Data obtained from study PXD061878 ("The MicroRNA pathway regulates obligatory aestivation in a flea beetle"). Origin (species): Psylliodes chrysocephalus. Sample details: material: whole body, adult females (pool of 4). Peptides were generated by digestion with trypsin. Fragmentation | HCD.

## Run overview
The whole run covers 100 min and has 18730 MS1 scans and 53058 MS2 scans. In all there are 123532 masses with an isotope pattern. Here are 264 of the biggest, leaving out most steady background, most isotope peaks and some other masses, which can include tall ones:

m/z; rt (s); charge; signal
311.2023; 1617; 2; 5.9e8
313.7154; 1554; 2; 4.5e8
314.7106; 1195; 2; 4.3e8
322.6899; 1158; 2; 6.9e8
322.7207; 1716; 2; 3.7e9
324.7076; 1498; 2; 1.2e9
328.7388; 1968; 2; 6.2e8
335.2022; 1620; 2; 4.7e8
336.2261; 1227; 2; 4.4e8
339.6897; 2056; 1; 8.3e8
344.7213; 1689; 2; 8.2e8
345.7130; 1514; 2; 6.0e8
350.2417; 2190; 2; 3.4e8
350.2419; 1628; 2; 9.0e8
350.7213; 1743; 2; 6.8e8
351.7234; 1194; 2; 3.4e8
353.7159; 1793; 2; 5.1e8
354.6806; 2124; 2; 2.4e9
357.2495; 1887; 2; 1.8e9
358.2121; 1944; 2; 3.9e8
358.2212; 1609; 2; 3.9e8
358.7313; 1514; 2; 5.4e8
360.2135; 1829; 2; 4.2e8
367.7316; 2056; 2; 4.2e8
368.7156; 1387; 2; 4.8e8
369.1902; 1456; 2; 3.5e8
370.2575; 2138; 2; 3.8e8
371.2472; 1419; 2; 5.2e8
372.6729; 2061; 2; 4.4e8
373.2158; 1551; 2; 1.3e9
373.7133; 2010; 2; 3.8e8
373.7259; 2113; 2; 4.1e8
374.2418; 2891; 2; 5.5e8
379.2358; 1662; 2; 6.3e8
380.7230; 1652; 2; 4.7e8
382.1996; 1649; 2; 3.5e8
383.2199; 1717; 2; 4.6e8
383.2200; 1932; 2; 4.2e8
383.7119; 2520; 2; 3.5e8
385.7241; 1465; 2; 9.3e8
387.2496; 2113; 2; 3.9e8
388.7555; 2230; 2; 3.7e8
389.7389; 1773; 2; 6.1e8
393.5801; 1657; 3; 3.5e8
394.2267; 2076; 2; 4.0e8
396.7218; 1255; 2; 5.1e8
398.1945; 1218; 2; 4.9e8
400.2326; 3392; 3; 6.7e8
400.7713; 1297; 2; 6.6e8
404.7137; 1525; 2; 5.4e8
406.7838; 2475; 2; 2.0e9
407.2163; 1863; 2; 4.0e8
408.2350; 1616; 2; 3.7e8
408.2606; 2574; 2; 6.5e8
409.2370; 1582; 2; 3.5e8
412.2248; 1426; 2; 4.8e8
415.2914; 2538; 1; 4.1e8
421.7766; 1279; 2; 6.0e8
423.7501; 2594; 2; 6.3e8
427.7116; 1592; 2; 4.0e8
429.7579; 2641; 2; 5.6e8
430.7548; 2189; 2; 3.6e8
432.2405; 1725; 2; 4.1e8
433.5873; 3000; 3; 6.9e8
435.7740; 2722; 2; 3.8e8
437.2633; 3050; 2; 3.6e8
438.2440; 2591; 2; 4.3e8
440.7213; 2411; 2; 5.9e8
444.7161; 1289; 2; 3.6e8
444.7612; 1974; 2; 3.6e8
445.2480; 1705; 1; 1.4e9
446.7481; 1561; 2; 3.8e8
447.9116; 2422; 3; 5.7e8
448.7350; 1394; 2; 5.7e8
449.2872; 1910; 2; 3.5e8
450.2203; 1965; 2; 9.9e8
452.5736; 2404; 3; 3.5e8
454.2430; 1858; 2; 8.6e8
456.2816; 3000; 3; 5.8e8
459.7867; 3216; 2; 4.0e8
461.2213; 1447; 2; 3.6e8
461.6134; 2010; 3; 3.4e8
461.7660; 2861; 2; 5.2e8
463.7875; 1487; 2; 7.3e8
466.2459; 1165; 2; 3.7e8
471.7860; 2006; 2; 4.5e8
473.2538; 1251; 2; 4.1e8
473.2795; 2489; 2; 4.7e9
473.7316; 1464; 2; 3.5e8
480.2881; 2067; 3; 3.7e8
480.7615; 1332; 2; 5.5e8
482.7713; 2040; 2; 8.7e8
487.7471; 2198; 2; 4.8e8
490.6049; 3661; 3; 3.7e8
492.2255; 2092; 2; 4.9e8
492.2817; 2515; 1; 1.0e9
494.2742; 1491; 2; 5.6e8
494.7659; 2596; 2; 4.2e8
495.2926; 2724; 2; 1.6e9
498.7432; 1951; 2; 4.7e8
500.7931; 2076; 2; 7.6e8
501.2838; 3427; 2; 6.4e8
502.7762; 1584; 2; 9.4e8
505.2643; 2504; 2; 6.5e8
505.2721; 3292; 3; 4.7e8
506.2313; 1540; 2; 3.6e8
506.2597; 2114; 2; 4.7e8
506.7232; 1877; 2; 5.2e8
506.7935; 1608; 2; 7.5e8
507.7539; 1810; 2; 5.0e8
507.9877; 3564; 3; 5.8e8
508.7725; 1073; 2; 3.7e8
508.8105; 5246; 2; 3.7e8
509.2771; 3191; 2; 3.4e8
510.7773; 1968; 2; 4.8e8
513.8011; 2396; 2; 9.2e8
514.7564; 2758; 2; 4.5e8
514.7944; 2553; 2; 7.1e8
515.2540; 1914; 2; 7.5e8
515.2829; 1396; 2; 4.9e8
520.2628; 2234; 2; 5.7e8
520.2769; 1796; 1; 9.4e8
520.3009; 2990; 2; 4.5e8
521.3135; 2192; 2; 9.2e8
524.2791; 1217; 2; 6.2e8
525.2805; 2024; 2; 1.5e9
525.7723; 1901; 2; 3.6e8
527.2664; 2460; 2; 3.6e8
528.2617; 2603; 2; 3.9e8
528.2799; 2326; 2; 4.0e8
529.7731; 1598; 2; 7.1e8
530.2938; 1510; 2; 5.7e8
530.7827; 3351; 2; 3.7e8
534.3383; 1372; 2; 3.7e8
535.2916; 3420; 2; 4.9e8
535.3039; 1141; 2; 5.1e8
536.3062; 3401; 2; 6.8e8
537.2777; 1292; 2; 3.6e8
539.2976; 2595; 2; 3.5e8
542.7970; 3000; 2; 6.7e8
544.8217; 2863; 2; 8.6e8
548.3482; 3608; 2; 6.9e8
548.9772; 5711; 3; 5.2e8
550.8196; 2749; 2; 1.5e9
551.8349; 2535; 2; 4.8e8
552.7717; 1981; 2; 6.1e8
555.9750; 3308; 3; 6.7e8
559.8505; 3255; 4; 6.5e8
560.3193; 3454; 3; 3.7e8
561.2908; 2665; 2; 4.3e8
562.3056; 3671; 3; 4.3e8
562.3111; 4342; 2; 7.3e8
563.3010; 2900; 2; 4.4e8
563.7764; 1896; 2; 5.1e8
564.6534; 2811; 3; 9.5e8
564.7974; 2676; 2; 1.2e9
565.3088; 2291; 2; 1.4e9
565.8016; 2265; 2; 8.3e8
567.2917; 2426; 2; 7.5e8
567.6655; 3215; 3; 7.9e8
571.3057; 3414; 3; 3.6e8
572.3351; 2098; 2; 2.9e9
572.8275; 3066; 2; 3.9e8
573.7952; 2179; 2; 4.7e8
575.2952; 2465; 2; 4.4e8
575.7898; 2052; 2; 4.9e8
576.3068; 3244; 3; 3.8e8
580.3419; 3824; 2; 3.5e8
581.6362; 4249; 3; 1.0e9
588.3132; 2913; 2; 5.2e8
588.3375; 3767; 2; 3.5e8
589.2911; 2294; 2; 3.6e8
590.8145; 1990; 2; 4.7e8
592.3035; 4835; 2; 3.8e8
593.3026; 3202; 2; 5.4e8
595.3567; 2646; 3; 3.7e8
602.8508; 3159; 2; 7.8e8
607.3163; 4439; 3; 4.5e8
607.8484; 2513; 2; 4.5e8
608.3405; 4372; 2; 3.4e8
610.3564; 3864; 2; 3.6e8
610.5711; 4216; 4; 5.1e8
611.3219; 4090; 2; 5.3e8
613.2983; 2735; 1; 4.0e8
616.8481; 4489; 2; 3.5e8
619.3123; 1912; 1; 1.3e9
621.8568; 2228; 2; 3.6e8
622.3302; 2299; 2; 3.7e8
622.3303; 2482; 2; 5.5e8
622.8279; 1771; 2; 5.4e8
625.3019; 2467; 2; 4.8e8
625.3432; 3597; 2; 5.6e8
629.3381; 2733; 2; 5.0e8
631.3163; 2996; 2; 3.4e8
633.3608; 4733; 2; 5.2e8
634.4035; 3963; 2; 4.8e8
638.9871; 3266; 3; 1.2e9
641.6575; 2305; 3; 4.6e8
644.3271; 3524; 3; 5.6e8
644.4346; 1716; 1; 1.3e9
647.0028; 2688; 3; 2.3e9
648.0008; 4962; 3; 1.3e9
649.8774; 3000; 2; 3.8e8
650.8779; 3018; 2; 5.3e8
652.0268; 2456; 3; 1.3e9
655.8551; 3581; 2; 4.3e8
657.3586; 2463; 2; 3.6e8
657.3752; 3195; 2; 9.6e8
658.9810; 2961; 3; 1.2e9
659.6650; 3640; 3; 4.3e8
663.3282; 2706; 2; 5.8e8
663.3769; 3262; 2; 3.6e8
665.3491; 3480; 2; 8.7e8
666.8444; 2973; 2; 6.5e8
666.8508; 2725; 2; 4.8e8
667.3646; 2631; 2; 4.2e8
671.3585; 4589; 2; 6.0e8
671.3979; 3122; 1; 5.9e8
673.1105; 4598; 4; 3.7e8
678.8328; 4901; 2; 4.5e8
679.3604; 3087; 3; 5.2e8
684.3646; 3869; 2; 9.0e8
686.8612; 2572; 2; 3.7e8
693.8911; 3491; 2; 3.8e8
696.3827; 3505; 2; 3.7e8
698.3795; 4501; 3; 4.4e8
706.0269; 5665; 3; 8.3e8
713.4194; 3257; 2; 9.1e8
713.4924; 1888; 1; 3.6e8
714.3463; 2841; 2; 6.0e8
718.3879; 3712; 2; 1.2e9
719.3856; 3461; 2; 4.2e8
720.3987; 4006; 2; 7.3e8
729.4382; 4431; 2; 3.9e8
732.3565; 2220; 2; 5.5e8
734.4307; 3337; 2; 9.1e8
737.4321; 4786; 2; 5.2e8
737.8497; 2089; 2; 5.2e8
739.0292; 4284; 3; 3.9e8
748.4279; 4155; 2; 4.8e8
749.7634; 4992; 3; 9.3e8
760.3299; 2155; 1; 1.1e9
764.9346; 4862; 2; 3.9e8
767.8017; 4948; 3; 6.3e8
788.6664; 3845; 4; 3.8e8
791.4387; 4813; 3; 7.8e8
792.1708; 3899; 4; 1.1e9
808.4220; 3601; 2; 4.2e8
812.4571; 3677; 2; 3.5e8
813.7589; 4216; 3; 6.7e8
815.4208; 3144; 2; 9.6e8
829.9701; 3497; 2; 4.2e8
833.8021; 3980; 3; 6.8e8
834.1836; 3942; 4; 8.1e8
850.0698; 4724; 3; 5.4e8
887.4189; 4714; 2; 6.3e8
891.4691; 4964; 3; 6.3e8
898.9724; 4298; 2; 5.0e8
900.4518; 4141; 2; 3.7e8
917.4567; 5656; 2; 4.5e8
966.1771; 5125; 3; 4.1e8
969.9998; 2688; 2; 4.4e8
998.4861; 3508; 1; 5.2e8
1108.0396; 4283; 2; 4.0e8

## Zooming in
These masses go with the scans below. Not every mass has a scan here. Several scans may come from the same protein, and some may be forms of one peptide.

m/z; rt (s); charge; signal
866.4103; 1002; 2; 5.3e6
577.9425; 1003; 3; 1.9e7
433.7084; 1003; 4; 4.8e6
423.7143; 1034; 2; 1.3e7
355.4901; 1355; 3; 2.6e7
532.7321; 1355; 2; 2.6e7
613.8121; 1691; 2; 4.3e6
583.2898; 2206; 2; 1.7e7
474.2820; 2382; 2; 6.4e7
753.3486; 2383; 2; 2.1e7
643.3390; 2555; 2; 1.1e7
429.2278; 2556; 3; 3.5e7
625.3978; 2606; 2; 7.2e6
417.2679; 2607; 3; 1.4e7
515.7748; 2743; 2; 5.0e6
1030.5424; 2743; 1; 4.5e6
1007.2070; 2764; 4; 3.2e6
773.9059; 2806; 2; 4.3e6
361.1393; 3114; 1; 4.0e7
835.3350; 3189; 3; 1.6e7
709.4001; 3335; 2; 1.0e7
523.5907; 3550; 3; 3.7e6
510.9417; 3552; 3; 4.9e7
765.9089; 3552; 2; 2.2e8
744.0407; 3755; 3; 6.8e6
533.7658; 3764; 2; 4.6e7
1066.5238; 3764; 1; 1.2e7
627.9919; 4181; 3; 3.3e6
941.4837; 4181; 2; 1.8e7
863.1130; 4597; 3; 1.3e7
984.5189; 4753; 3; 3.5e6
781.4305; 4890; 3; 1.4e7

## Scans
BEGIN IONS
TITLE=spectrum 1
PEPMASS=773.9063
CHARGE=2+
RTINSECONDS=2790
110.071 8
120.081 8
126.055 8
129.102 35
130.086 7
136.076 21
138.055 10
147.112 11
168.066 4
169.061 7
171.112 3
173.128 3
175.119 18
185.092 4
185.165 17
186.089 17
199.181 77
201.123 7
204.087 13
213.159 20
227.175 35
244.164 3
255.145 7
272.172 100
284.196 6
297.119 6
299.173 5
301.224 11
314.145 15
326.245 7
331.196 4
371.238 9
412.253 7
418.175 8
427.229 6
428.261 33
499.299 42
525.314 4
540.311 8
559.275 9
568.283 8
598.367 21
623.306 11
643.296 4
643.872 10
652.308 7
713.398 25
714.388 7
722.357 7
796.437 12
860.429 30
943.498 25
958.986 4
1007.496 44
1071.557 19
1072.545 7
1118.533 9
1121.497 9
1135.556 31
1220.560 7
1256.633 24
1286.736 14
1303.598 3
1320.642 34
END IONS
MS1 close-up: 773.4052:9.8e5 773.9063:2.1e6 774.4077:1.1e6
Peak annotations:
m/z 175.12: y1
m/z 272.17: y2
m/z 371.24: y3
m/z 428.26: y4
m/z 499.30: y5
m/z 598.37: y6
m/z 713.40: y7
m/z 860.43: y8
m/z 1007.50: y9
m/z 1135.56: y10
m/z 568.28: y10^2+
m/z 1320.64: y12
m/z 227.18: b2
m/z 284.20: b3
m/z 412.25: b4
m/z 540.31: b5
m/z 255.15: y2-NH3
m/z 943.50: y9-CH4SO
m/z 1071.56: y10-CH4SO
m/z 1118.53: y10-NH3
m/z 559.28: y10-H2O^2+
m/z 623.31: y11-H2O^2+
m/z 1256.63: y12-CH4SO
m/z 1303.60: y12-NH3
m/z 652.31: y12-NH3^2+
m/z 199.18: a2
m/z 171.11: internal IG
m/z 186.09: internal GQ
m/z 299.17: internal IGQ
m/z 314.15: internal GQQ
m/z 427.23: internal IGQQ
m/z 120.08: Imm-F
Best match: LIGQQFM[Oxidation]DVAGVPR (confident, 99%)
From: LIM zinc-binding domain-containing protein (PSYICH_LOCUS11927, A0A9P0CZL9)

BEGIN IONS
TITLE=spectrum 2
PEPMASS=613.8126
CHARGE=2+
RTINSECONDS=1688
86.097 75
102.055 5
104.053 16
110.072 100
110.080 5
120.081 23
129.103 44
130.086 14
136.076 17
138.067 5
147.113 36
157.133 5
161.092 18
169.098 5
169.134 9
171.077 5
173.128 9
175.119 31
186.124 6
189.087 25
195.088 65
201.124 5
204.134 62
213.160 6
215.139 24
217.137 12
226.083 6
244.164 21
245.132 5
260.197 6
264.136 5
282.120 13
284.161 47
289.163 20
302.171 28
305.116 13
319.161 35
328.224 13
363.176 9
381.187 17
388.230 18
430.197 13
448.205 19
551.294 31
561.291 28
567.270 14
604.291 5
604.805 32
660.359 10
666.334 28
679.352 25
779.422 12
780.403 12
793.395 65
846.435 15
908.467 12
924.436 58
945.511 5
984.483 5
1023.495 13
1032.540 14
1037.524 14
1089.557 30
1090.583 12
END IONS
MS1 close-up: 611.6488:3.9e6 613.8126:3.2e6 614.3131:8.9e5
Peak annotations:
m/z 147.11: y1
m/z 204.13: y2
m/z 319.16: y3
m/z 448.21: y4
m/z 561.29: y5
m/z 660.36: y6
m/z 846.44: y7
m/z 945.51: y8
m/z 1032.54: y9
m/z 1089.56: y10
m/z 195.09: b2
m/z 282.12: b3
m/z 381.19: b4
m/z 567.27: b5
m/z 666.33: b6
m/z 779.42: b7
m/z 908.47: b8
m/z 1023.50: b9
m/z 129.10: y1-H2O
m/z 130.09: y1-NH3
m/z 186.12: y2-H2O
m/z 430.20: y4-H2O
m/z 363.18: b4-H2O
m/z 604.81: precursor-H2O^2+
m/z 213.16: internal VL
m/z 86.10: Imm-L/I
m/z 102.06: Imm-E
m/z 110.07: Imm-H
Best match: HGSVWVLEDGK (confident, 99%)
From: Uncharacterized protein (PSYICH_LOCUS13008, A0A9P0GJU6)

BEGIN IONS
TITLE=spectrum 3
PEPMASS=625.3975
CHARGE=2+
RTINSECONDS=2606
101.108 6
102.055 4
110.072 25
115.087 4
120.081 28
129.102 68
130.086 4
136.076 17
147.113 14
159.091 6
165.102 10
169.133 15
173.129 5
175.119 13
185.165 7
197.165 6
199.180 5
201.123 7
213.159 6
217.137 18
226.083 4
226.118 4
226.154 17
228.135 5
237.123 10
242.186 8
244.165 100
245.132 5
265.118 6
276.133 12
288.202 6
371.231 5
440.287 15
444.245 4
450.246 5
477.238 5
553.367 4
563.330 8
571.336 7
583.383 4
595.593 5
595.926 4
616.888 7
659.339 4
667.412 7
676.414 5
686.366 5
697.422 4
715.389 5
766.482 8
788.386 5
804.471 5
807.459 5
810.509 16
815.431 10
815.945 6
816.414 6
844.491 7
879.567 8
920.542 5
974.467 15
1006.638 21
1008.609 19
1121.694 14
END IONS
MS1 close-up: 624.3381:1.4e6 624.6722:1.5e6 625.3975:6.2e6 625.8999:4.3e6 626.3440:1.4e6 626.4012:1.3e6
Peak annotations:
m/z 147.11: y1
m/z 244.17: y2
m/z 440.29: y4
m/z 553.37: y5
m/z 667.41: y6
m/z 766.48: y7
m/z 879.57: y8
m/z 1008.61: y9
m/z 1121.69: y10
m/z 242.19: b2
m/z 371.23: b3
m/z 583.38: b5
m/z 697.42: b6
m/z 810.51: b7
m/z 1006.64: b9
m/z 129.10: y1-H2O
m/z 130.09: y1-NH3
m/z 226.15: y2-H2O
m/z 101.11: a1
m/z 616.89: precursor-NH3^2+
m/z 102.06: Imm-E
Best match: KLELVNLPVPK (confident, 99%)
From: Enoyl reductase (ER) domain-containing protein (PSYICH_LOCUS8533, A0A9P0CY39)

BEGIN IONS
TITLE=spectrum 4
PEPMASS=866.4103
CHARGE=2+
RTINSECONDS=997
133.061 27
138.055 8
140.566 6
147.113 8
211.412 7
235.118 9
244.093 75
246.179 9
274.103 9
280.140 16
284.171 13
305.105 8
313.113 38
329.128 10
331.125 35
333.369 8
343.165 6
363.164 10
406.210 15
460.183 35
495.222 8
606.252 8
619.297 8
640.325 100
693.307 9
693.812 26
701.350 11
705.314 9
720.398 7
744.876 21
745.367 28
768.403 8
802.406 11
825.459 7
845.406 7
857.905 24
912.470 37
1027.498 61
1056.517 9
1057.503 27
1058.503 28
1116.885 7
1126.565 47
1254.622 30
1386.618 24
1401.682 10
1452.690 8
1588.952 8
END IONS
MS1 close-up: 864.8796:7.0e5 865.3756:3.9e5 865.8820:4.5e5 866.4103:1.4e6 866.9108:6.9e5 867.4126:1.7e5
Peak annotations:
m/z 147.11: y1
m/z 246.18: y2
m/z 406.21: y3
m/z 640.33: y5
m/z 912.47: y8
m/z 1027.50: y9
m/z 1126.57: y10
m/z 1254.62: y11
m/z 1401.68: y12
m/z 701.35: y12^2+
m/z 744.88: y13^2+
m/z 244.09: b2
m/z 331.13: b3
m/z 606.25: b5
m/z 705.31: b6
m/z 619.30: y11-NH3^2+
m/z 313.11: b3-H2O
m/z 460.18: b4-H2O
m/z 857.91: precursor-NH3^2+
m/z 235.12: internal PH
m/z 363.16: internal QSF
Best match: DQSFQVDSGKPHC[Carbamidomethyl]VK (confident, 99%)
From: LIM zinc-binding domain-containing protein (PSYICH_LOCUS11927, A0A9P0CZL9)

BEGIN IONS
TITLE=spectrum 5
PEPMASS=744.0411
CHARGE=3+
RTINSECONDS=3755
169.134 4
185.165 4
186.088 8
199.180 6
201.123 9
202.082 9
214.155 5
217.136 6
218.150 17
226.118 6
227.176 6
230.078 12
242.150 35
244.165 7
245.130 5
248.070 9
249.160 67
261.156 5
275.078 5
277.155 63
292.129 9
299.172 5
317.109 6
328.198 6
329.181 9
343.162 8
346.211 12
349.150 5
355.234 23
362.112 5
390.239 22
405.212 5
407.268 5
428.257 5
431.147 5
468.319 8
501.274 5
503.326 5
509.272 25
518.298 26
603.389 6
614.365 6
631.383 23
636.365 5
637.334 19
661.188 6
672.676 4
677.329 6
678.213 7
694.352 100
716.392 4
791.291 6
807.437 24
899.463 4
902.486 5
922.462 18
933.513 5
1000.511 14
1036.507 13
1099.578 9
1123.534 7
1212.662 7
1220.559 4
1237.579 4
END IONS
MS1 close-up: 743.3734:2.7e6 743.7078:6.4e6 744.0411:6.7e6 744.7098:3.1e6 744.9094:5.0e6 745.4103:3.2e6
Peak annotations:
m/z 218.15: y2
m/z 346.21: y3
m/z 509.27: y4
m/z 637.33: y5
m/z 694.35: y6
m/z 807.44: y7
m/z 922.46: y8
m/z 1036.51: y9
m/z 1123.53: y10
m/z 1237.58: y11
m/z 277.16: b2
m/z 390.24: b3
m/z 518.30: b4
m/z 631.38: b5
m/z 201.12: y2-NH3
m/z 328.20: y3-H2O
m/z 329.18: y3-NH3
m/z 677.33: y6-NH3
m/z 1220.56: y11-NH3
m/z 501.27: b4-NH3
m/z 249.16: a2
m/z 603.39: a5
m/z 186.09: internal GQ
m/z 199.18: internal IL-CO
m/z 202.08: internal NS
m/z 214.16: internal LQ-CO
m/z 227.18: internal IL
m/z 230.08: internal ND
m/z 242.15: internal LQ
m/z 248.07: internal SC[Carbamidomethyl]
m/z 275.08: internal C[Carbamidomethyl]N
m/z 292.13: internal QY
m/z 299.17: internal IGQ
m/z 317.11: internal SND
m/z 343.16: internal NDI
m/z 349.15: internal GQY
m/z 355.23: internal ILQ
m/z 362.11: internal SC[Carbamidomethyl]N
m/z 468.32: internal ILQI
Best match: YILQILSC[Carbamidomethyl]NSNDIGQYQAK isolated at M+2 (confident, 99%)
From: non-specific serine/threonine protein kinase (PSYICH_LOCUS4557, A0A9P0CR31)

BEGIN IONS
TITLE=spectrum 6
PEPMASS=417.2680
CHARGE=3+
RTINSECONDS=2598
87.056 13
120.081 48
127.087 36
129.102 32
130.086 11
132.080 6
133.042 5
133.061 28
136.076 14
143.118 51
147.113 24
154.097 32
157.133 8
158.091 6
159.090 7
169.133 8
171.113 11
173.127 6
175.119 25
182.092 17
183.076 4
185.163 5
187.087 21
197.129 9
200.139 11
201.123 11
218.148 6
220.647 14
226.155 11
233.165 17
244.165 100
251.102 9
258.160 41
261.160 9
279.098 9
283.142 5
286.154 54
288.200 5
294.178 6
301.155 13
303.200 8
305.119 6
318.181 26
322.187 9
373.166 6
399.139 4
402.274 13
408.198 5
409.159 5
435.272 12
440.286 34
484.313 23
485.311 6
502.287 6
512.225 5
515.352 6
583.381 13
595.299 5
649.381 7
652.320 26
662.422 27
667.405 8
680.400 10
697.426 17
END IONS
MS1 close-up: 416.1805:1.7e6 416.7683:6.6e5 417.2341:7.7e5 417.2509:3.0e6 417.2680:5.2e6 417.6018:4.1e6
The same neutral mass as scan 3, in a different charge state and at about the same time. The peaks in common include that scan's b5, b6, y1, y2 and y4.
Peak annotations:
m/z 147.11: y1
m/z 244.17: y2
m/z 440.29: y4
m/z 220.65: y4^2+
m/z 484.31: b4
m/z 583.38: b5
m/z 697.43: b6
m/z 129.10: y1-H2O
m/z 130.09: y1-NH3
m/z 226.16: y2-H2O
m/z 680.40: b6-NH3
m/z 87.06: Imm-N
Best match: KLELVNLPVPK (confident, 99%)
From: Enoyl reductase (ER) domain-containing protein (PSYICH_LOCUS8533, A0A9P0CY39)

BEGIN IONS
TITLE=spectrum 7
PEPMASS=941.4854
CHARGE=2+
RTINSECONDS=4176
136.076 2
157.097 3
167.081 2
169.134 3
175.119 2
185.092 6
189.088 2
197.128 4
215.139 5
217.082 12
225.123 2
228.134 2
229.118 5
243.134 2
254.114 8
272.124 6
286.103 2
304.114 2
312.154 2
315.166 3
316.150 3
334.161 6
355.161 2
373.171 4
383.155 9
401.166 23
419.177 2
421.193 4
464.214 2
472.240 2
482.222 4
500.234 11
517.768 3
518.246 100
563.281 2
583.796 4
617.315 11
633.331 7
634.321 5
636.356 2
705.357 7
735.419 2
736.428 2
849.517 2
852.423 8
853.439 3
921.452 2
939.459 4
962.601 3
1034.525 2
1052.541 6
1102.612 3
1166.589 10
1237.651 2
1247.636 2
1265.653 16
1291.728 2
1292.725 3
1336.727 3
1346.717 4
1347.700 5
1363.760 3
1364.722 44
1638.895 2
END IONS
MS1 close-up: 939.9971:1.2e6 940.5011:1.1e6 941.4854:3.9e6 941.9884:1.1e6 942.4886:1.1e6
Peak annotations:
m/z 334.16: y3
m/z 421.19: y4
m/z 518.25: y5
m/z 617.32: y6
m/z 315.17: b3
m/z 563.28: b5
m/z 634.32: b6
m/z 705.36: b7
m/z 852.42: b8
m/z 939.46: b9
m/z 1052.54: b10
m/z 1166.59: b11
m/z 583.80: b11^2+
m/z 1265.65: b12
m/z 633.33: b12^2+
m/z 1364.72: b13
m/z 229.12: y2-H2O
m/z 316.15: y3-H2O
m/z 500.23: y5-H2O
m/z 921.45: b9-H2O
m/z 1034.53: b10-H2O
m/z 517.77: b10-H2O^2+
m/z 1247.64: b12-H2O
m/z 1346.72: b13-H2O
m/z 1347.70: b13-NH3
m/z 1237.65: a12
m/z 1336.73: a13
m/z 157.10: internal PS-CO
m/z 167.08: internal PS-H2O
m/z 169.13: internal VP-CO
m/z 185.09: internal PS
m/z 189.09: internal SE-CO
m/z 197.13: internal VP
m/z 217.08: internal SE
m/z 228.13: internal LN
m/z 254.11: internal PSS-H2O
m/z 272.12: internal PSS
m/z 286.10: internal SSE-H2O
m/z 304.11: internal SSE
m/z 401.17: internal PSSE
Best match: KGETFAAFSLNVVPSSEV (confident, 99%)
From: non-specific serine/threonine protein kinase (PSYICH_LOCUS4557, A0A9P0CR31)

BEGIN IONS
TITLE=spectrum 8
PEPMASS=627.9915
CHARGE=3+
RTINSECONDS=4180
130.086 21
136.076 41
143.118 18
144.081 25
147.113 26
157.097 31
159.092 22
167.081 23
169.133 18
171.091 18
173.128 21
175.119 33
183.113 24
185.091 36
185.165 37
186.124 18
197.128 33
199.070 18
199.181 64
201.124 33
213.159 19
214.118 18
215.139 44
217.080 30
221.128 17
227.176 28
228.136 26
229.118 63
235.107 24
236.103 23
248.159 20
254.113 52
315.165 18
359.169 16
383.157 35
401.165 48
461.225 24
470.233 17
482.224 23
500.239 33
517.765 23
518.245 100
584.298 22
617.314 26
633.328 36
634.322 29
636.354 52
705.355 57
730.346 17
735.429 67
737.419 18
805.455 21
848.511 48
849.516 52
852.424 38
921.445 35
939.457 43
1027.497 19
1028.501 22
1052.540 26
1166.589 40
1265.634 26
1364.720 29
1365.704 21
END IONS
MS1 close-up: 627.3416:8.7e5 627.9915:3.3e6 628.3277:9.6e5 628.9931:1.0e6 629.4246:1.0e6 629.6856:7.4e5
Same neutral mass as scan 7, in a different charge state and at about the same time. The peaks in common include scan 7's b8, b9, b10, b11, b12^2+, b13, y5 and y6.
Peak annotations:
m/z 518.25: y5
m/z 617.31: y6
m/z 186.12: b2
m/z 315.17: b3
m/z 634.32: b6
m/z 705.36: b7
m/z 852.42: b8
m/z 939.46: b9
m/z 470.23: b9^2+
m/z 1052.54: b10
m/z 1166.59: b11
m/z 633.33: b12^2+
m/z 1364.72: b13
m/z 229.12: y2-H2O
m/z 500.24: y5-H2O
m/z 921.45: b9-H2O
m/z 461.23: b9-H2O^2+
m/z 517.77: b10-H2O^2+
m/z 401.17: internal PSSE
Best match: KGETFAAFSLNVVPSSEV (confident, 99%)
From: non-specific serine/threonine protein kinase (PSYICH_LOCUS4557, A0A9P0CR31)

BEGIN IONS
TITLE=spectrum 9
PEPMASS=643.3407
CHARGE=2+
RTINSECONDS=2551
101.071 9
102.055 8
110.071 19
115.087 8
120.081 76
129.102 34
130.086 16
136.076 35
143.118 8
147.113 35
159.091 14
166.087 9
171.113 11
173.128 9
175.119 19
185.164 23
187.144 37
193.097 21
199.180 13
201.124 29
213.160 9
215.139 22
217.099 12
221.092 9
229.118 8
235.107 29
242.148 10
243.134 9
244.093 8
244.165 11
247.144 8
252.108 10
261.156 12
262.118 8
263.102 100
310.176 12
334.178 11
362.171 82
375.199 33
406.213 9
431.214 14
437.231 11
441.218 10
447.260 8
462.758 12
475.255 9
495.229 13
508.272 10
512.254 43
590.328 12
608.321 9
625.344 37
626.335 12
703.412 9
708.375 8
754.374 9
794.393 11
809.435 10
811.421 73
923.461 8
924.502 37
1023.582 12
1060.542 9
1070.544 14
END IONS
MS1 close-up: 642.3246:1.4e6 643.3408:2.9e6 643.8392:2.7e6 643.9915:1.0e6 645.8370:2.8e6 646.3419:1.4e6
Peak annotations:
m/z 147.11: y1
m/z 261.16: y2
m/z 375.20: y3
m/z 512.25: y4
m/z 625.34: y5
m/z 811.42: y6
m/z 406.21: y6^2+
m/z 924.50: y7
m/z 462.76: y7^2+
m/z 1023.58: y8
m/z 263.10: b2
m/z 362.17: b3
m/z 475.26: b4
m/z 129.10: y1-H2O
m/z 130.09: y1-NH3
m/z 495.23: y4-NH3
m/z 608.32: y5-NH3
m/z 794.39: y6-NH3
m/z 235.11: a2
m/z 334.18: a3
m/z 447.26: a4
m/z 185.16: internal VI-CO
m/z 213.16: internal VI
m/z 252.11: internal HN
m/z 437.23: internal WLH
m/z 110.07: Imm-H
m/z 120.08: Imm-F
m/z 159.09: Imm-W
Best match: FDVIWLHNNK (confident, 99%)
From: non-specific serine/threonine protein kinase (PSYICH_LOCUS4557, A0A9P0CR31)

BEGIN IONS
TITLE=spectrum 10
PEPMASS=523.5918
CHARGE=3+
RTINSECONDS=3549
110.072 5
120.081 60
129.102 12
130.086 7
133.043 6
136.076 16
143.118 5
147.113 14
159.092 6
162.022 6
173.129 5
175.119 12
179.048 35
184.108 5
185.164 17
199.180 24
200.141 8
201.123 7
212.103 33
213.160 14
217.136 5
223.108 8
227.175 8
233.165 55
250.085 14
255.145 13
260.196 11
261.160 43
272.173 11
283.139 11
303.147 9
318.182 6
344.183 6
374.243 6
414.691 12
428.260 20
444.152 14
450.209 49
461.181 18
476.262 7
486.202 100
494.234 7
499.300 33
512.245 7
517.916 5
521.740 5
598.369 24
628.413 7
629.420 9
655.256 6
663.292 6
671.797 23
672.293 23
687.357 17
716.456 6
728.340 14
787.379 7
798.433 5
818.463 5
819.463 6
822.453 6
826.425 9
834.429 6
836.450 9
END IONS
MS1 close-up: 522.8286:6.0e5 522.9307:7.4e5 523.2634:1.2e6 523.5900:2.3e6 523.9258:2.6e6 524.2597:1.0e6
Compared with scan 1, the neutral mass is about 21.96 Da heavier. Recurring here: scan 1's b2, y1, y2, y4, y5 and y6.
Peak annotations:
m/z 175.12: y1
m/z 272.17: y2
m/z 428.26: y4
m/z 499.30: y5
m/z 598.37: y6
m/z 671.80: y12^2+
m/z 728.34: y13^2+
m/z 227.18: b2
m/z 255.15: y2-NH3
m/z 663.29: y12-NH3^2+
m/z 199.18: a2
m/z 517.92: precursor-NH3^3+
m/z 120.08: Imm-F
m/z 672.29: y12^2+ isotope
Best match: LIGQQFMDVAGVPR with a calcium ion in place of two protons (+37.947 Da) (unlocalised) (probable, 90%)
From: LIM zinc-binding domain-containing protein (PSYICH_LOCUS11927, A0A9P0CZL9)

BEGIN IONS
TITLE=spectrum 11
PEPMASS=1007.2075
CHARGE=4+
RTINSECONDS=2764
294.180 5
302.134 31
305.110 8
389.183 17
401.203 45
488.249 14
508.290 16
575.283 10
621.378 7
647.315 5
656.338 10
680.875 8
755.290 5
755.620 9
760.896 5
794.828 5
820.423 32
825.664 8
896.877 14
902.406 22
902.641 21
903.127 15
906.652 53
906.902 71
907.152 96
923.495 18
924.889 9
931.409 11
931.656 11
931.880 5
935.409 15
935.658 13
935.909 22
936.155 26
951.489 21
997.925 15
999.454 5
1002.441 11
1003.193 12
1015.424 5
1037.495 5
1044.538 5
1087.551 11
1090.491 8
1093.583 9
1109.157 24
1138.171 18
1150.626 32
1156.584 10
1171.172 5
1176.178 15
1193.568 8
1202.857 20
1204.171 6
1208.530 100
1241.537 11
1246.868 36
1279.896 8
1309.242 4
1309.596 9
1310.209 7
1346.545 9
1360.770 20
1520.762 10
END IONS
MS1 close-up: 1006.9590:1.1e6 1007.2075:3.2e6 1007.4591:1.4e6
Peak annotations:
m/z 508.29: y4
m/z 621.38: y5
m/z 923.50: y8
m/z 1093.58: y10
m/z 1150.63: y11
m/z 1360.77: y13
m/z 680.88: y13^2+
m/z 1520.76: y14
m/z 760.90: y14^2+
m/z 951.49: y17^2+
m/z 1087.55: y20^2+
m/z 1109.16: y29^3+
m/z 1138.17: y30^3+
m/z 1176.18: y31^3+
m/z 1208.53: y32^3+
m/z 1246.87: y33^3+
m/z 935.41: y33^4+
m/z 1279.90: y34^3+
m/z 401.20: b4
m/z 1002.44: precursor-NH3^4+
m/z 302.13: internal SVD
m/z 935.66: y33^4+ isotope
m/z 935.91: y33^4+ 2nd isotope
m/z 936.16: y33^4+ 3rd isotope
Best match: VSVDPNSGC[Carbamidomethyl]NSC[Carbamidomethyl]EFC[Carbamidomethyl]HSGKPHFC[Carbamidomethyl]PIGGISNTIGIYR isolated at M+2 (probable, 85%)
From: Enoyl reductase (ER) domain-containing protein (PSYICH_LOCUS8533, A0A9P0CY39)

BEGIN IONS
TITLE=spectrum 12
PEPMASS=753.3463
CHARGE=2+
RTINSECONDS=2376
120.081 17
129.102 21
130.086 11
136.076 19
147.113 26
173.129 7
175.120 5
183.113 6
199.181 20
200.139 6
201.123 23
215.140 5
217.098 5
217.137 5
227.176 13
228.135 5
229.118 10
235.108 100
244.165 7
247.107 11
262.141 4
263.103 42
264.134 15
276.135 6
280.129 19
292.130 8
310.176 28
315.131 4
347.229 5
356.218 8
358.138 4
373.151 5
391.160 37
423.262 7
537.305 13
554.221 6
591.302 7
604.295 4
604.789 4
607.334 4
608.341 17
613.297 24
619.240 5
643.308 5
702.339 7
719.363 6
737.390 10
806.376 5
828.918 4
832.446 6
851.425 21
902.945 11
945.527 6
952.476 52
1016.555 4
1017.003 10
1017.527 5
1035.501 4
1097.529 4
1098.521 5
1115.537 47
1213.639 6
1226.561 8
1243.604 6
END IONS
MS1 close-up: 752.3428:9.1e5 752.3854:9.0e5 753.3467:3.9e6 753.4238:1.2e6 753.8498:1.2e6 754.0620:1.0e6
Peak annotations:
m/z 147.11: y1
m/z 310.18: y2
m/z 423.26: y3
m/z 537.31: y4
m/z 608.34: y5
m/z 737.39: y6
m/z 851.43: y7
m/z 952.48: y8
m/z 1115.54: y9
m/z 1243.60: y10
m/z 263.10: b2
m/z 391.16: b3
m/z 554.22: b4
m/z 129.10: y1-H2O
m/z 130.09: y1-NH3
m/z 719.36: y6-H2O
m/z 1097.53: y9-H2O
m/z 1098.52: y9-NH3
m/z 1226.56: y10-NH3
m/z 613.30: y10-H2O^2+
m/z 373.15: b3-H2O
m/z 235.11: a2
m/z 200.14: internal NI-CO
m/z 228.14: internal NI
m/z 264.13: internal QY-CO
m/z 276.14: internal FQ
m/z 292.13: internal QY
m/z 315.13: internal NEA
m/z 120.08: Imm-F
m/z 136.08: Imm-Y
Best match: DFQYTNEANIYK (confident, 99%)
From: non-specific serine/threonine protein kinase (PSYICH_LOCUS4557, A0A9P0CR31)

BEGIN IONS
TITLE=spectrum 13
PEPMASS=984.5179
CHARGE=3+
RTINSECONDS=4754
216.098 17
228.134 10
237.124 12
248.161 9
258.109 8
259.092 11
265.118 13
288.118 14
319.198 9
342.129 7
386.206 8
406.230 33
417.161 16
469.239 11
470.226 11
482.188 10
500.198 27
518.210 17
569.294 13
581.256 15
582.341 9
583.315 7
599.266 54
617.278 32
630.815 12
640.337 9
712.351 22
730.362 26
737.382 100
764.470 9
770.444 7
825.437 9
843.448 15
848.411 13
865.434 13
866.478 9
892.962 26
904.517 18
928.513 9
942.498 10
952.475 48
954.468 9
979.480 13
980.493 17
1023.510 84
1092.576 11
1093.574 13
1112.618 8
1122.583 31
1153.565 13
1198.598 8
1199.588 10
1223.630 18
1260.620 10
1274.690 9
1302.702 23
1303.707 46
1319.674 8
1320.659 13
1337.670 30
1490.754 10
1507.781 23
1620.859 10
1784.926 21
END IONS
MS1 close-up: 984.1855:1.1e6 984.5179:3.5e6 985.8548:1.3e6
Peak annotations:
m/z 248.16: y2
m/z 319.20: y3
m/z 406.23: y4
m/z 569.29: y5
m/z 640.34: y6
m/z 737.38: y7
m/z 952.48: y9
m/z 1023.51: y10
m/z 1122.58: y11
m/z 1223.63: y12
m/z 1337.67: y13
m/z 1507.78: y15
m/z 1620.86: y16
m/z 288.12: b3
m/z 417.16: b4
m/z 518.21: b5
m/z 617.28: b6
m/z 730.36: b7
m/z 843.45: b8
m/z 848.41: y8-NH3
m/z 1490.75: y15-NH3
m/z 500.20: b5-H2O
m/z 599.27: b6-H2O
m/z 712.35: b7-H2O
m/z 825.44: b8-H2O
m/z 1198.60: b12-H2O
m/z 1199.59: b12-NH3
m/z 216.10: internal NT
m/z 228.13: internal IN
m/z 259.09: internal EE
m/z 386.21: internal GINT
Best match: SAEETVIINTASILGINTVASQPAYSATK isolated at M+2 (probable, 95%)
From: Uncharacterized protein (PSYICH_LOCUS13008, A0A9P0GJU6)

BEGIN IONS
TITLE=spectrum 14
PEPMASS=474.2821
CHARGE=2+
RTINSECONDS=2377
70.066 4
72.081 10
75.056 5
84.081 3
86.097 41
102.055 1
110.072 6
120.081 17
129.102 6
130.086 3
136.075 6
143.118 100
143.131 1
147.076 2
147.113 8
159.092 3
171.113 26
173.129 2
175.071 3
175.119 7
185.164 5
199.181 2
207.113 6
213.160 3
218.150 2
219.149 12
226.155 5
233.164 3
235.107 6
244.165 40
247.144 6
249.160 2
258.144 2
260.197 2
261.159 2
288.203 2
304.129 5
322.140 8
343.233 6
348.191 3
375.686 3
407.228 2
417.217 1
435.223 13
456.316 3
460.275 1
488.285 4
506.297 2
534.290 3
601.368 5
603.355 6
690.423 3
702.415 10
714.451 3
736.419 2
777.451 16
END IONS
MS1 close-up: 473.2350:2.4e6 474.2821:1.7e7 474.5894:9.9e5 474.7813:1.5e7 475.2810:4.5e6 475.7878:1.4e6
Peak annotations: none made
Best match: no reliable match

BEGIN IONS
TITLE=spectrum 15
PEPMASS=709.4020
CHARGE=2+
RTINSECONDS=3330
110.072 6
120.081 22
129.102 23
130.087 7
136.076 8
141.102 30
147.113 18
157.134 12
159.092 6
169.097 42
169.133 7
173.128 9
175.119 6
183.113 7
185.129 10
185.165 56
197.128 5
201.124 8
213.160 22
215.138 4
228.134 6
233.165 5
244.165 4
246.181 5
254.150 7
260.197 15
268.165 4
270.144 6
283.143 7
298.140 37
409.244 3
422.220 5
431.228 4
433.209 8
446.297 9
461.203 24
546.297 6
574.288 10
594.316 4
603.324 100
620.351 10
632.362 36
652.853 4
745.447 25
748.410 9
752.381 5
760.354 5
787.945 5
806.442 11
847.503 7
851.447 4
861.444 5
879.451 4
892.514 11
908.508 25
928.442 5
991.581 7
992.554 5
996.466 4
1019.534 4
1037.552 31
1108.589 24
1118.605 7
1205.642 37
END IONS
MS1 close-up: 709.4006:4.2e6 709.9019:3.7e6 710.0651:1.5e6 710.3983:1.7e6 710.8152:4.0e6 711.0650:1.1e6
Peak annotations:
m/z 147.11: y1
m/z 260.20: y2
m/z 446.30: y4
m/z 632.36: y6
m/z 745.45: y7
m/z 908.51: y8
m/z 1037.55: y9
m/z 1108.59: y10
m/z 1205.64: y11
m/z 603.32: y11^2+
m/z 652.85: y12^2+
m/z 213.16: b2
m/z 129.10: y1-H2O
m/z 130.09: y1-NH3
m/z 1019.53: y9-H2O
m/z 594.32: y11-H2O^2+
m/z 185.17: a2
m/z 141.10: internal PA-CO
m/z 169.10: internal PA
m/z 169.13: internal VP-CO
m/z 197.13: internal VP
m/z 268.17: internal VPA
m/z 298.14: internal PAE
m/z 461.20: internal PAEY
m/z 574.29: internal PAEYI
m/z 136.08: Imm-Y
Best match: IVPAEYIGESVLK (confident, 99%)
From: Uncharacterized protein (PSYICH_LOCUS13008, A0A9P0GJU6)

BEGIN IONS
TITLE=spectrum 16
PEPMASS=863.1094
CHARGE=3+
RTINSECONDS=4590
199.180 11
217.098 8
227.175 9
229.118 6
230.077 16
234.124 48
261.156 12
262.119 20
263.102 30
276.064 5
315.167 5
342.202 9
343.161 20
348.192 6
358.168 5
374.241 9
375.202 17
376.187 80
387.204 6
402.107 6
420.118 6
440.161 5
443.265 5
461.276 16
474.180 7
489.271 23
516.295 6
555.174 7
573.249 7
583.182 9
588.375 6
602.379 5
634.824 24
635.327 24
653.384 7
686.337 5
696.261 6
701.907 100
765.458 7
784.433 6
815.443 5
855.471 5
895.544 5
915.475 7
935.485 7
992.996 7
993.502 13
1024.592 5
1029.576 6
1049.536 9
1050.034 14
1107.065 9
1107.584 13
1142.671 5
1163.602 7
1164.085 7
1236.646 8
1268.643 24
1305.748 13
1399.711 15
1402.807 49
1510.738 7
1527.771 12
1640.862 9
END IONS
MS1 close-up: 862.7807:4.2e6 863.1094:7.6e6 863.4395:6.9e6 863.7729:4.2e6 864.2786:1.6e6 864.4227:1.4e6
Peak annotations:
m/z 261.16: y2
m/z 374.24: y3
m/z 588.38: y5
m/z 895.54: y8
m/z 1024.59: y9
m/z 1305.75: y12
m/z 653.38: y12^2+
m/z 1402.81: y13
m/z 701.91: y13^2+
m/z 855.47: y16^2+
m/z 935.49: y17^2+
m/z 993.00: y18^2+
m/z 1049.54: y19^2+
m/z 263.10: b2
m/z 376.19: b3
m/z 489.27: b4
m/z 1107.07: b20^2+
m/z 1163.60: b21^2+
m/z 348.19: a3
m/z 461.28: a4
m/z 199.18: internal LI-CO
m/z 227.18: internal LI
m/z 229.12: internal DL
m/z 276.06: internal DC[Carbamidomethyl]
m/z 342.20: internal DLI
m/z 420.12: internal DC[Carbamidomethyl]SG
m/z 993.50: y18^2+ isotope
m/z 1050.03: y19^2+ isotope
Best match: FDLIIDC[Carbamidomethyl]SGYPPAIEHAVTILNK isolated at M+1 (probable, 90%)
From: Enoyl reductase (ER) domain-containing protein (PSYICH_LOCUS8533, A0A9P0CY39)

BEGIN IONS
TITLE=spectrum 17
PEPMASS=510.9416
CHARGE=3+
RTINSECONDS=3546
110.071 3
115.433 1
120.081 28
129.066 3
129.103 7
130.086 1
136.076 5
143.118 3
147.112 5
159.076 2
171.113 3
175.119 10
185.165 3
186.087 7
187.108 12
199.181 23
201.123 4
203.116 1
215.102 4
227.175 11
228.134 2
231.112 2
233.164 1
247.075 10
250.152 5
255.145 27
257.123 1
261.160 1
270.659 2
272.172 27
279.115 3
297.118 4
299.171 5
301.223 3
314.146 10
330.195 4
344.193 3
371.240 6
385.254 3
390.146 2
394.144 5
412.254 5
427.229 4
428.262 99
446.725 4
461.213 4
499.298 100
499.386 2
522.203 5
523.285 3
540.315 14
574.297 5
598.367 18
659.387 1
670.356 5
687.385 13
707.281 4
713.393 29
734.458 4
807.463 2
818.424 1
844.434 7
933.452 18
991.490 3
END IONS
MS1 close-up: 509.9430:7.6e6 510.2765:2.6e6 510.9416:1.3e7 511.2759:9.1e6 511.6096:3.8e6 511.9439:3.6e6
Against scan 1, this peptide measures about 16.00 Da lighter. Recurring here: scan 1's b5, y1, y2, y3, y4, y5, y6 and y7. Shifted by that mass: that scan's y8 to 844.43.
Peak annotations:
m/z 175.12: y1
m/z 272.17: y2
m/z 371.24: y3
m/z 428.26: y4
m/z 499.30: y5
m/z 250.15: y5^2+
m/z 598.37: y6
m/z 713.39: y7
m/z 844.43: y8
m/z 227.18: b2
m/z 412.25: b4
m/z 540.32: b5
m/z 687.39: b6
m/z 818.42: b7
m/z 933.45: b8
m/z 255.15: y2-NH3
m/z 523.29: b5-NH3
m/z 670.36: b6-NH3
m/z 199.18: a2
m/z 659.39: a6
m/z 129.07: internal AG
m/z 143.12: internal IG-CO
m/z 171.11: internal IG
m/z 186.09: internal GQ
m/z 187.11: internal DV-CO
m/z 215.10: internal DV
m/z 228.13: internal VAG
m/z 247.08: internal MD
m/z 257.12: internal QQ
m/z 279.12: internal FM
m/z 299.17: internal IGQ
m/z 314.15: internal GQQ
m/z 394.14: internal FMD
m/z 427.23: internal IGQQ
m/z 461.21: internal GQQF
m/z 522.20: internal QFMD
m/z 120.08: Imm-F
Best match: LIGQQFMDVAGVPR (confident, 99%)
From: LIM zinc-binding domain-containing protein (PSYICH_LOCUS11927, A0A9P0CZL9)

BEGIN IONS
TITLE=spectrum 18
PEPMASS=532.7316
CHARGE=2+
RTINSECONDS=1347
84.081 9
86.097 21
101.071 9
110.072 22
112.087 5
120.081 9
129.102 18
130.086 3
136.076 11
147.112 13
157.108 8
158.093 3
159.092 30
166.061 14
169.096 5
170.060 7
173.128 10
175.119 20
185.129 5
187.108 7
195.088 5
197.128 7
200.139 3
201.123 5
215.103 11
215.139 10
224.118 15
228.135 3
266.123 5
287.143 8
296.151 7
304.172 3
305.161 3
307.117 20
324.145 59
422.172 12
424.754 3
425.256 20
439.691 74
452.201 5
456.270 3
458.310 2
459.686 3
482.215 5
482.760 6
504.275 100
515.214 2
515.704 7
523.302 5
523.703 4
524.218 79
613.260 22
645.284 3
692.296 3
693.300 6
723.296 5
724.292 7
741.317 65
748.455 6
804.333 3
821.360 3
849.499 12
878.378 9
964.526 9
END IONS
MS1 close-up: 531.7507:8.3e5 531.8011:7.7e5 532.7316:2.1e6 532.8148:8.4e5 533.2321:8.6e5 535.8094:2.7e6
Peak annotations:
m/z 175.12: y1
m/z 482.22: y3
m/z 613.26: y4
m/z 741.32: y5
m/z 878.38: y6
m/z 439.69: y6^2+
m/z 324.15: b2
m/z 452.20: b3
m/z 157.11: y1-H2O
m/z 158.09: y1-NH3
m/z 305.16: y2-NH3
m/z 724.29: y5-NH3
m/z 296.15: a2
m/z 524.22: precursor-NH3^2+
m/z 266.12: internal HQ
m/z 101.07: Imm-Q
m/z 110.07: Imm-H
m/z 112.09: Imm-R-NH3
m/z 120.08: Imm-F
m/z 159.09: Imm-W
Best match: WHQMC[Carbamidomethyl]FR (confident, 99%)
From: LIM zinc-binding domain-containing protein (PSYICH_LOCUS11927, A0A9P0CZL9)

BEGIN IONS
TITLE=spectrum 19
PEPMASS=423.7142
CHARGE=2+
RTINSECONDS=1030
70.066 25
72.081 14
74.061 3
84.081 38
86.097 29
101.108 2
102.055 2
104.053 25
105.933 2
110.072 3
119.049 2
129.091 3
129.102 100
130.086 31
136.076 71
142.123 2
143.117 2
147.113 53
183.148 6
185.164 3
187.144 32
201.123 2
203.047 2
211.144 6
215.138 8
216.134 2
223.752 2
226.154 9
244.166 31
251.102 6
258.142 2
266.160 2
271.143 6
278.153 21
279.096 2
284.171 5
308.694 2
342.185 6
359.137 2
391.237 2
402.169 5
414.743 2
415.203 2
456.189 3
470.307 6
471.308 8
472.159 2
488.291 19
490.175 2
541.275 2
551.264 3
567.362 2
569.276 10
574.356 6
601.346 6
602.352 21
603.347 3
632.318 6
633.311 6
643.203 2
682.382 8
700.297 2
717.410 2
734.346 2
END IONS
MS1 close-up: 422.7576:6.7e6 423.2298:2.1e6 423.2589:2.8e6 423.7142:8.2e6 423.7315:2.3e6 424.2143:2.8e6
Peak annotations:
m/z 147.11: y1
m/z 278.15: y2
m/z 391.24: y3
m/z 488.29: y4
m/z 308.69: y5^2+
m/z 359.14: b3
m/z 456.19: b4
m/z 569.28: b5
m/z 129.10: y1-H2O
m/z 130.09: y1-NH3
m/z 551.26: b5-H2O
m/z 203.05: a2
m/z 415.20: precursor-NH3^2+
m/z 342.19: internal PIM
m/z 70.07: Imm-P
m/z 84.08: Imm-K-NH3
m/z 86.10: Imm-L/I
m/z 101.11: Imm-K
m/z 104.05: Imm-M
Best match: C[Pyro-carbamidomethyl]SKPIMK (likely, 75%)
From: LIM zinc-binding domain-containing protein (PSYICH_LOCUS11927, A0A9P0CZL9), if the peptide is right

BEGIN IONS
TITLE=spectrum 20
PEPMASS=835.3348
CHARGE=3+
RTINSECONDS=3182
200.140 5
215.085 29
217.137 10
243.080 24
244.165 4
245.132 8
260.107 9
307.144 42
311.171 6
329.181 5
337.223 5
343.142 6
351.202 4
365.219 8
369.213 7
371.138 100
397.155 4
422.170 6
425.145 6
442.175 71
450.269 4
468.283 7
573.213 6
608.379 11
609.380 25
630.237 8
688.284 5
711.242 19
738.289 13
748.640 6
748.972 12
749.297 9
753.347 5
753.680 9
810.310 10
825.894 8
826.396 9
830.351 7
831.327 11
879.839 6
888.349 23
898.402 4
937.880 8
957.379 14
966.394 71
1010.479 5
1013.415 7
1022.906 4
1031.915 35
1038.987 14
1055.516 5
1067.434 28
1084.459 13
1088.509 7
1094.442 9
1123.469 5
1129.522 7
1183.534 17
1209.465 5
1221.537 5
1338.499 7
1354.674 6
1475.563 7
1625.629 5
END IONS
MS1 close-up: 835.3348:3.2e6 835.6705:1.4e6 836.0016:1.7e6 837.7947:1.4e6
Peak annotations:
m/z 307.14: y2
m/z 422.17: y3
m/z 711.24: y5
m/z 810.31: y6
m/z 957.38: y7
m/z 1094.44: y8
m/z 1209.47: y9
m/z 1338.50: y10
m/z 1475.56: y11
m/z 738.29: y11^2+
m/z 831.33: y12^2+
m/z 888.35: y13^2+
m/z 937.88: y14^2+
m/z 966.39: y15^2+
m/z 1031.92: y16^2+
m/z 1067.43: y17^2+
m/z 748.97: y18^3+
m/z 260.11: b2
m/z 371.14: b3
m/z 442.18: b4
m/z 573.21: b5
m/z 630.24: b6
m/z 879.84: y13-NH3^2+
m/z 1022.91: y16-H2O^2+
m/z 425.15: b4-NH3
m/z 343.14: a3
Best match: C[Carbamidomethyl]VQ[Ammonia-loss]AMGVNWHEDHFVC[Carbamidomethyl]EDC[Carbamidomethyl]K (likely, 75%)
From: LIM zinc-binding domain-containing protein (PSYICH_LOCUS11927, A0A9P0CZL9), if the peptide is right

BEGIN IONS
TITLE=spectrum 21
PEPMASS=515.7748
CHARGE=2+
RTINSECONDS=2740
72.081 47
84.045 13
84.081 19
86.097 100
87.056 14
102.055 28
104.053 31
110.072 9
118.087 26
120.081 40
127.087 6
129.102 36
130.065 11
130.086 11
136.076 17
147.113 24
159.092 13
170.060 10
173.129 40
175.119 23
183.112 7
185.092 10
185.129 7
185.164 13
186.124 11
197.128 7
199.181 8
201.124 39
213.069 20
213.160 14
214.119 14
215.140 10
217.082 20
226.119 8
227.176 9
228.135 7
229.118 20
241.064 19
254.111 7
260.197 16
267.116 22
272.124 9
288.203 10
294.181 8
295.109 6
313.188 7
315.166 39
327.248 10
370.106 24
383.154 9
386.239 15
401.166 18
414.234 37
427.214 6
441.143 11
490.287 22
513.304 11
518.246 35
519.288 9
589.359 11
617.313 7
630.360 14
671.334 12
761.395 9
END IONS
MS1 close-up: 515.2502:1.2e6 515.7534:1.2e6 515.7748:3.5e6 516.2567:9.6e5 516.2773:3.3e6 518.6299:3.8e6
Relative to scan 8, the neutral mass is about 851.42 Da lighter. Shared peaks include scan 8's y5 and y6. Moved by the same mass: that scan's b10 to 201.12 (b2 here), b11 to 315.17 (b3 here), b13 to 513.30 (b5 here).
Peak annotations:
m/z 118.09: y1
m/z 518.25: y5
m/z 617.31: y6
m/z 201.12: b2
m/z 315.17: b3
m/z 414.23: b4
m/z 513.30: b5
m/z 229.12: y2-H2O
m/z 183.11: b2-H2O
m/z 173.13: a2
m/z 386.24: a4
m/z 272.12: internal PSS
m/z 313.19: internal NVV
m/z 401.17: internal PSSE
m/z 72.08: Imm-V
m/z 84.05: Imm-E-H2O
m/z 86.10: Imm-L/I
m/z 87.06: Imm-N
m/z 102.06: Imm-E
Best match: SLNVVPSSEV (confident, 99%)
From: non-specific serine/threonine protein kinase (PSYICH_LOCUS4557, A0A9P0CR31)

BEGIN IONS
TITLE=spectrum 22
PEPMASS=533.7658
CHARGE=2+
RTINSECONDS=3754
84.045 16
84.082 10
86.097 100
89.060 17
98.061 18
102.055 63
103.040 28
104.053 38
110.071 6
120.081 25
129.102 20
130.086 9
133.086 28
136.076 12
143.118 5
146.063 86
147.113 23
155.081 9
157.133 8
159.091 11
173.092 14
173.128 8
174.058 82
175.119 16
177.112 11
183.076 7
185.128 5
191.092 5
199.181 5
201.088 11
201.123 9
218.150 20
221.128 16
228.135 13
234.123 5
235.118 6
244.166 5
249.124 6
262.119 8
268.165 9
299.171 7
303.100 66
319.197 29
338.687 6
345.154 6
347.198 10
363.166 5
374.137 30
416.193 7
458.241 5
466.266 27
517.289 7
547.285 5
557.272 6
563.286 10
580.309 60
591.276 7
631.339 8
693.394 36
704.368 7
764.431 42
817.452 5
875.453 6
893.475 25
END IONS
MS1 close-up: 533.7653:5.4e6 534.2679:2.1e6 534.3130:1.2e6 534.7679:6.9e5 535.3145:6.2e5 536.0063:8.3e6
Peak annotations:
m/z 147.11: y1
m/z 218.15: y2
m/z 319.20: y3
m/z 466.27: y4
m/z 580.31: y5
m/z 693.39: y6
m/z 347.20: y6^2+
m/z 764.43: y7
m/z 893.48: y8
m/z 174.06: b1
m/z 303.10: b2
m/z 374.14: b3
m/z 129.10: y1-H2O
m/z 130.09: y1-NH3
m/z 201.12: y2-NH3
m/z 563.29: y5-NH3
m/z 338.69: y6-NH3^2+
m/z 146.06: a1
m/z 155.08: internal TA-H2O
m/z 157.13: internal AI-CO
m/z 173.09: internal TA
m/z 183.08: internal EA-H2O
m/z 185.13: internal AI
m/z 201.09: internal EA
m/z 221.13: internal FT-CO
m/z 228.14: internal IN
m/z 234.12: internal NF-CO
m/z 249.12: internal FT
m/z 262.12: internal NF
m/z 299.17: internal AIN
m/z 345.15: internal NFT-H2O
m/z 363.17: internal NFT
m/z 84.05: Imm-E-H2O
m/z 84.08: Imm-K-NH3
m/z 86.10: Imm-L/I
m/z 102.06: Imm-E
m/z 104.05: Imm-M
m/z 120.08: Imm-F
Best match: [Acetyl]-MEAINFTAK (confident, 99%)
From: Enoyl reductase (ER) domain-containing protein (PSYICH_LOCUS8533, A0A9P0CY39)

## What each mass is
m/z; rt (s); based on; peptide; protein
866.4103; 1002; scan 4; DQSFQVDSGKPHC[Carbamidomethyl]VK; LIM zinc-binding domain-containing protein (A0A9P0CZL9)
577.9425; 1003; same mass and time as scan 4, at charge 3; DQSFQVDSGKPHC[Carbamidomethyl]VK; LIM zinc-binding domain-containing protein (A0A9P0CZL9)
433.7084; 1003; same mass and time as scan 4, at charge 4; DQSFQVDSGKPHC[Carbamidomethyl]VK; LIM zinc-binding domain-containing protein (A0A9P0CZL9)
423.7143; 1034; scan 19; C[Pyro-carbamidomethyl]SKPIMK (uncertain); LIM zinc-binding domain-containing protein (A0A9P0CZL9), if the peptide is right
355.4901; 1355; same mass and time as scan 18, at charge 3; WHQMC[Carbamidomethyl]FR; LIM zinc-binding domain-containing protein (A0A9P0CZL9)
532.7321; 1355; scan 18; WHQMC[Carbamidomethyl]FR; LIM zinc-binding domain-containing protein (A0A9P0CZL9)
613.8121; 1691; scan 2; HGSVWVLEDGK; Uncharacterized protein (A0A9P0GJU6)
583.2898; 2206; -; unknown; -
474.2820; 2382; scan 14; unknown; -
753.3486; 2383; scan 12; DFQYTNEANIYK; non-specific serine/threonine protein kinase (A0A9P0CR31)
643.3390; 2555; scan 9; FDVIWLHNNK; non-specific serine/threonine protein kinase (A0A9P0CR31)
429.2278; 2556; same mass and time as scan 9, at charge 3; FDVIWLHNNK; non-specific serine/threonine protein kinase (A0A9P0CR31)
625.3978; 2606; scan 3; KLELVNLPVPK; Enoyl reductase (ER) domain-containing protein (A0A9P0CY39)
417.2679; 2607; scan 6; KLELVNLPVPK; Enoyl reductase (ER) domain-containing protein (A0A9P0CY39)
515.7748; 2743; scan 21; SLNVVPSSEV; non-specific serine/threonine protein kinase (A0A9P0CR31)
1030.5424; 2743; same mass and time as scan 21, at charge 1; SLNVVPSSEV; non-specific serine/threonine protein kinase (A0A9P0CR31)
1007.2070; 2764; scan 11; VSVDPNSGC[Carbamidomethyl]NSC[Carbamidomethyl]EFC[Carbamidomethyl]HSGKPHFC[Carbamidomethyl]PIGGISNTIGIYR isolated at M+2; Enoyl reductase (ER) domain-containing protein (A0A9P0CY39)
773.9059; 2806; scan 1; LIGQQFM[Oxidation]DVAGVPR; LIM zinc-binding domain-containing protein (A0A9P0CZL9)
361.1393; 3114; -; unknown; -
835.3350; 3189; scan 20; C[Carbamidomethyl]VQ[Ammonia-loss]AMGVNWHEDHFVC[Carbamidomethyl]EDC[Carbamidomethyl]K (uncertain); LIM zinc-binding domain-containing protein (A0A9P0CZL9), if the peptide is right
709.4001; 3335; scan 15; IVPAEYIGESVLK; Uncharacterized protein (A0A9P0GJU6)
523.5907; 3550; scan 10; LIGQQFMDVAGVPR and a calcium ion in place of two protons (+37.947 Da), position not fixed by the fragments; LIM zinc-binding domain-containing protein (A0A9P0CZL9)
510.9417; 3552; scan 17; LIGQQFMDVAGVPR; LIM zinc-binding domain-containing protein (A0A9P0CZL9)
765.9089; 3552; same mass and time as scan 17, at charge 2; LIGQQFMDVAGVPR; LIM zinc-binding domain-containing protein (A0A9P0CZL9)
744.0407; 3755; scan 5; YILQILSC[Carbamidomethyl]NSNDIGQYQAK isolated at M+2; non-specific serine/threonine protein kinase (A0A9P0CR31)
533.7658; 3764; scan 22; [Acetyl]-MEAINFTAK; Enoyl reductase (ER) domain-containing protein (A0A9P0CY39)
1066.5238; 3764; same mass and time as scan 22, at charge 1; [Acetyl]-MEAINFTAK; Enoyl reductase (ER) domain-containing protein (A0A9P0CY39)
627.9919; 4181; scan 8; KGETFAAFSLNVVPSSEV; non-specific serine/threonine protein kinase (A0A9P0CR31)
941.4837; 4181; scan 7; KGETFAAFSLNVVPSSEV; non-specific serine/threonine protein kinase (A0A9P0CR31)
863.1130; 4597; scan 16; FDLIIDC[Carbamidomethyl]SGYPPAIEHAVTILNK isolated at M+1; Enoyl reductase (ER) domain-containing protein (A0A9P0CY39)
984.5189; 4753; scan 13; SAEETVIINTASILGINTVASQPAYSATK isolated at M+2; Uncharacterized protein (A0A9P0GJU6)
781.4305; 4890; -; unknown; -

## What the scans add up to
- Scans 1, 4, 10, 17 and 18: 3 peptides of LIM zinc-binding domain-containing protein (PSYICH_LOCUS11927, A0A9P0CZL9). These scans cover residues 113-126, 158-164 and 175-189 of its 190 residues. Scans 19 and 20 may belong here too.
- Scans 2, 13 and 15: 3 peptides of Uncharacterized protein (PSYICH_LOCUS13008, A0A9P0GJU6). These scans cover residues 129-157, 215-227 and 234-244 of its 261 residues.
- Scans 3, 6, 11, 16 and 22: 4 peptides of Enoyl reductase (ER) domain-containing protein (PSYICH_LOCUS8533, A0A9P0CY39). These scans cover residues 1-9, 12-22, 84-119 and 235-257 of its 346 residues.
- Scans 5, 7, 8, 9, 12 and 21: 5 peptides of non-specific serine/threonine protein kinase (PSYICH_LOCUS4557, A0A9P0CR31). These scans cover residues 8739-8748, 8755-8766, 8864-8882 and 8887-8904 of its 8904 residues.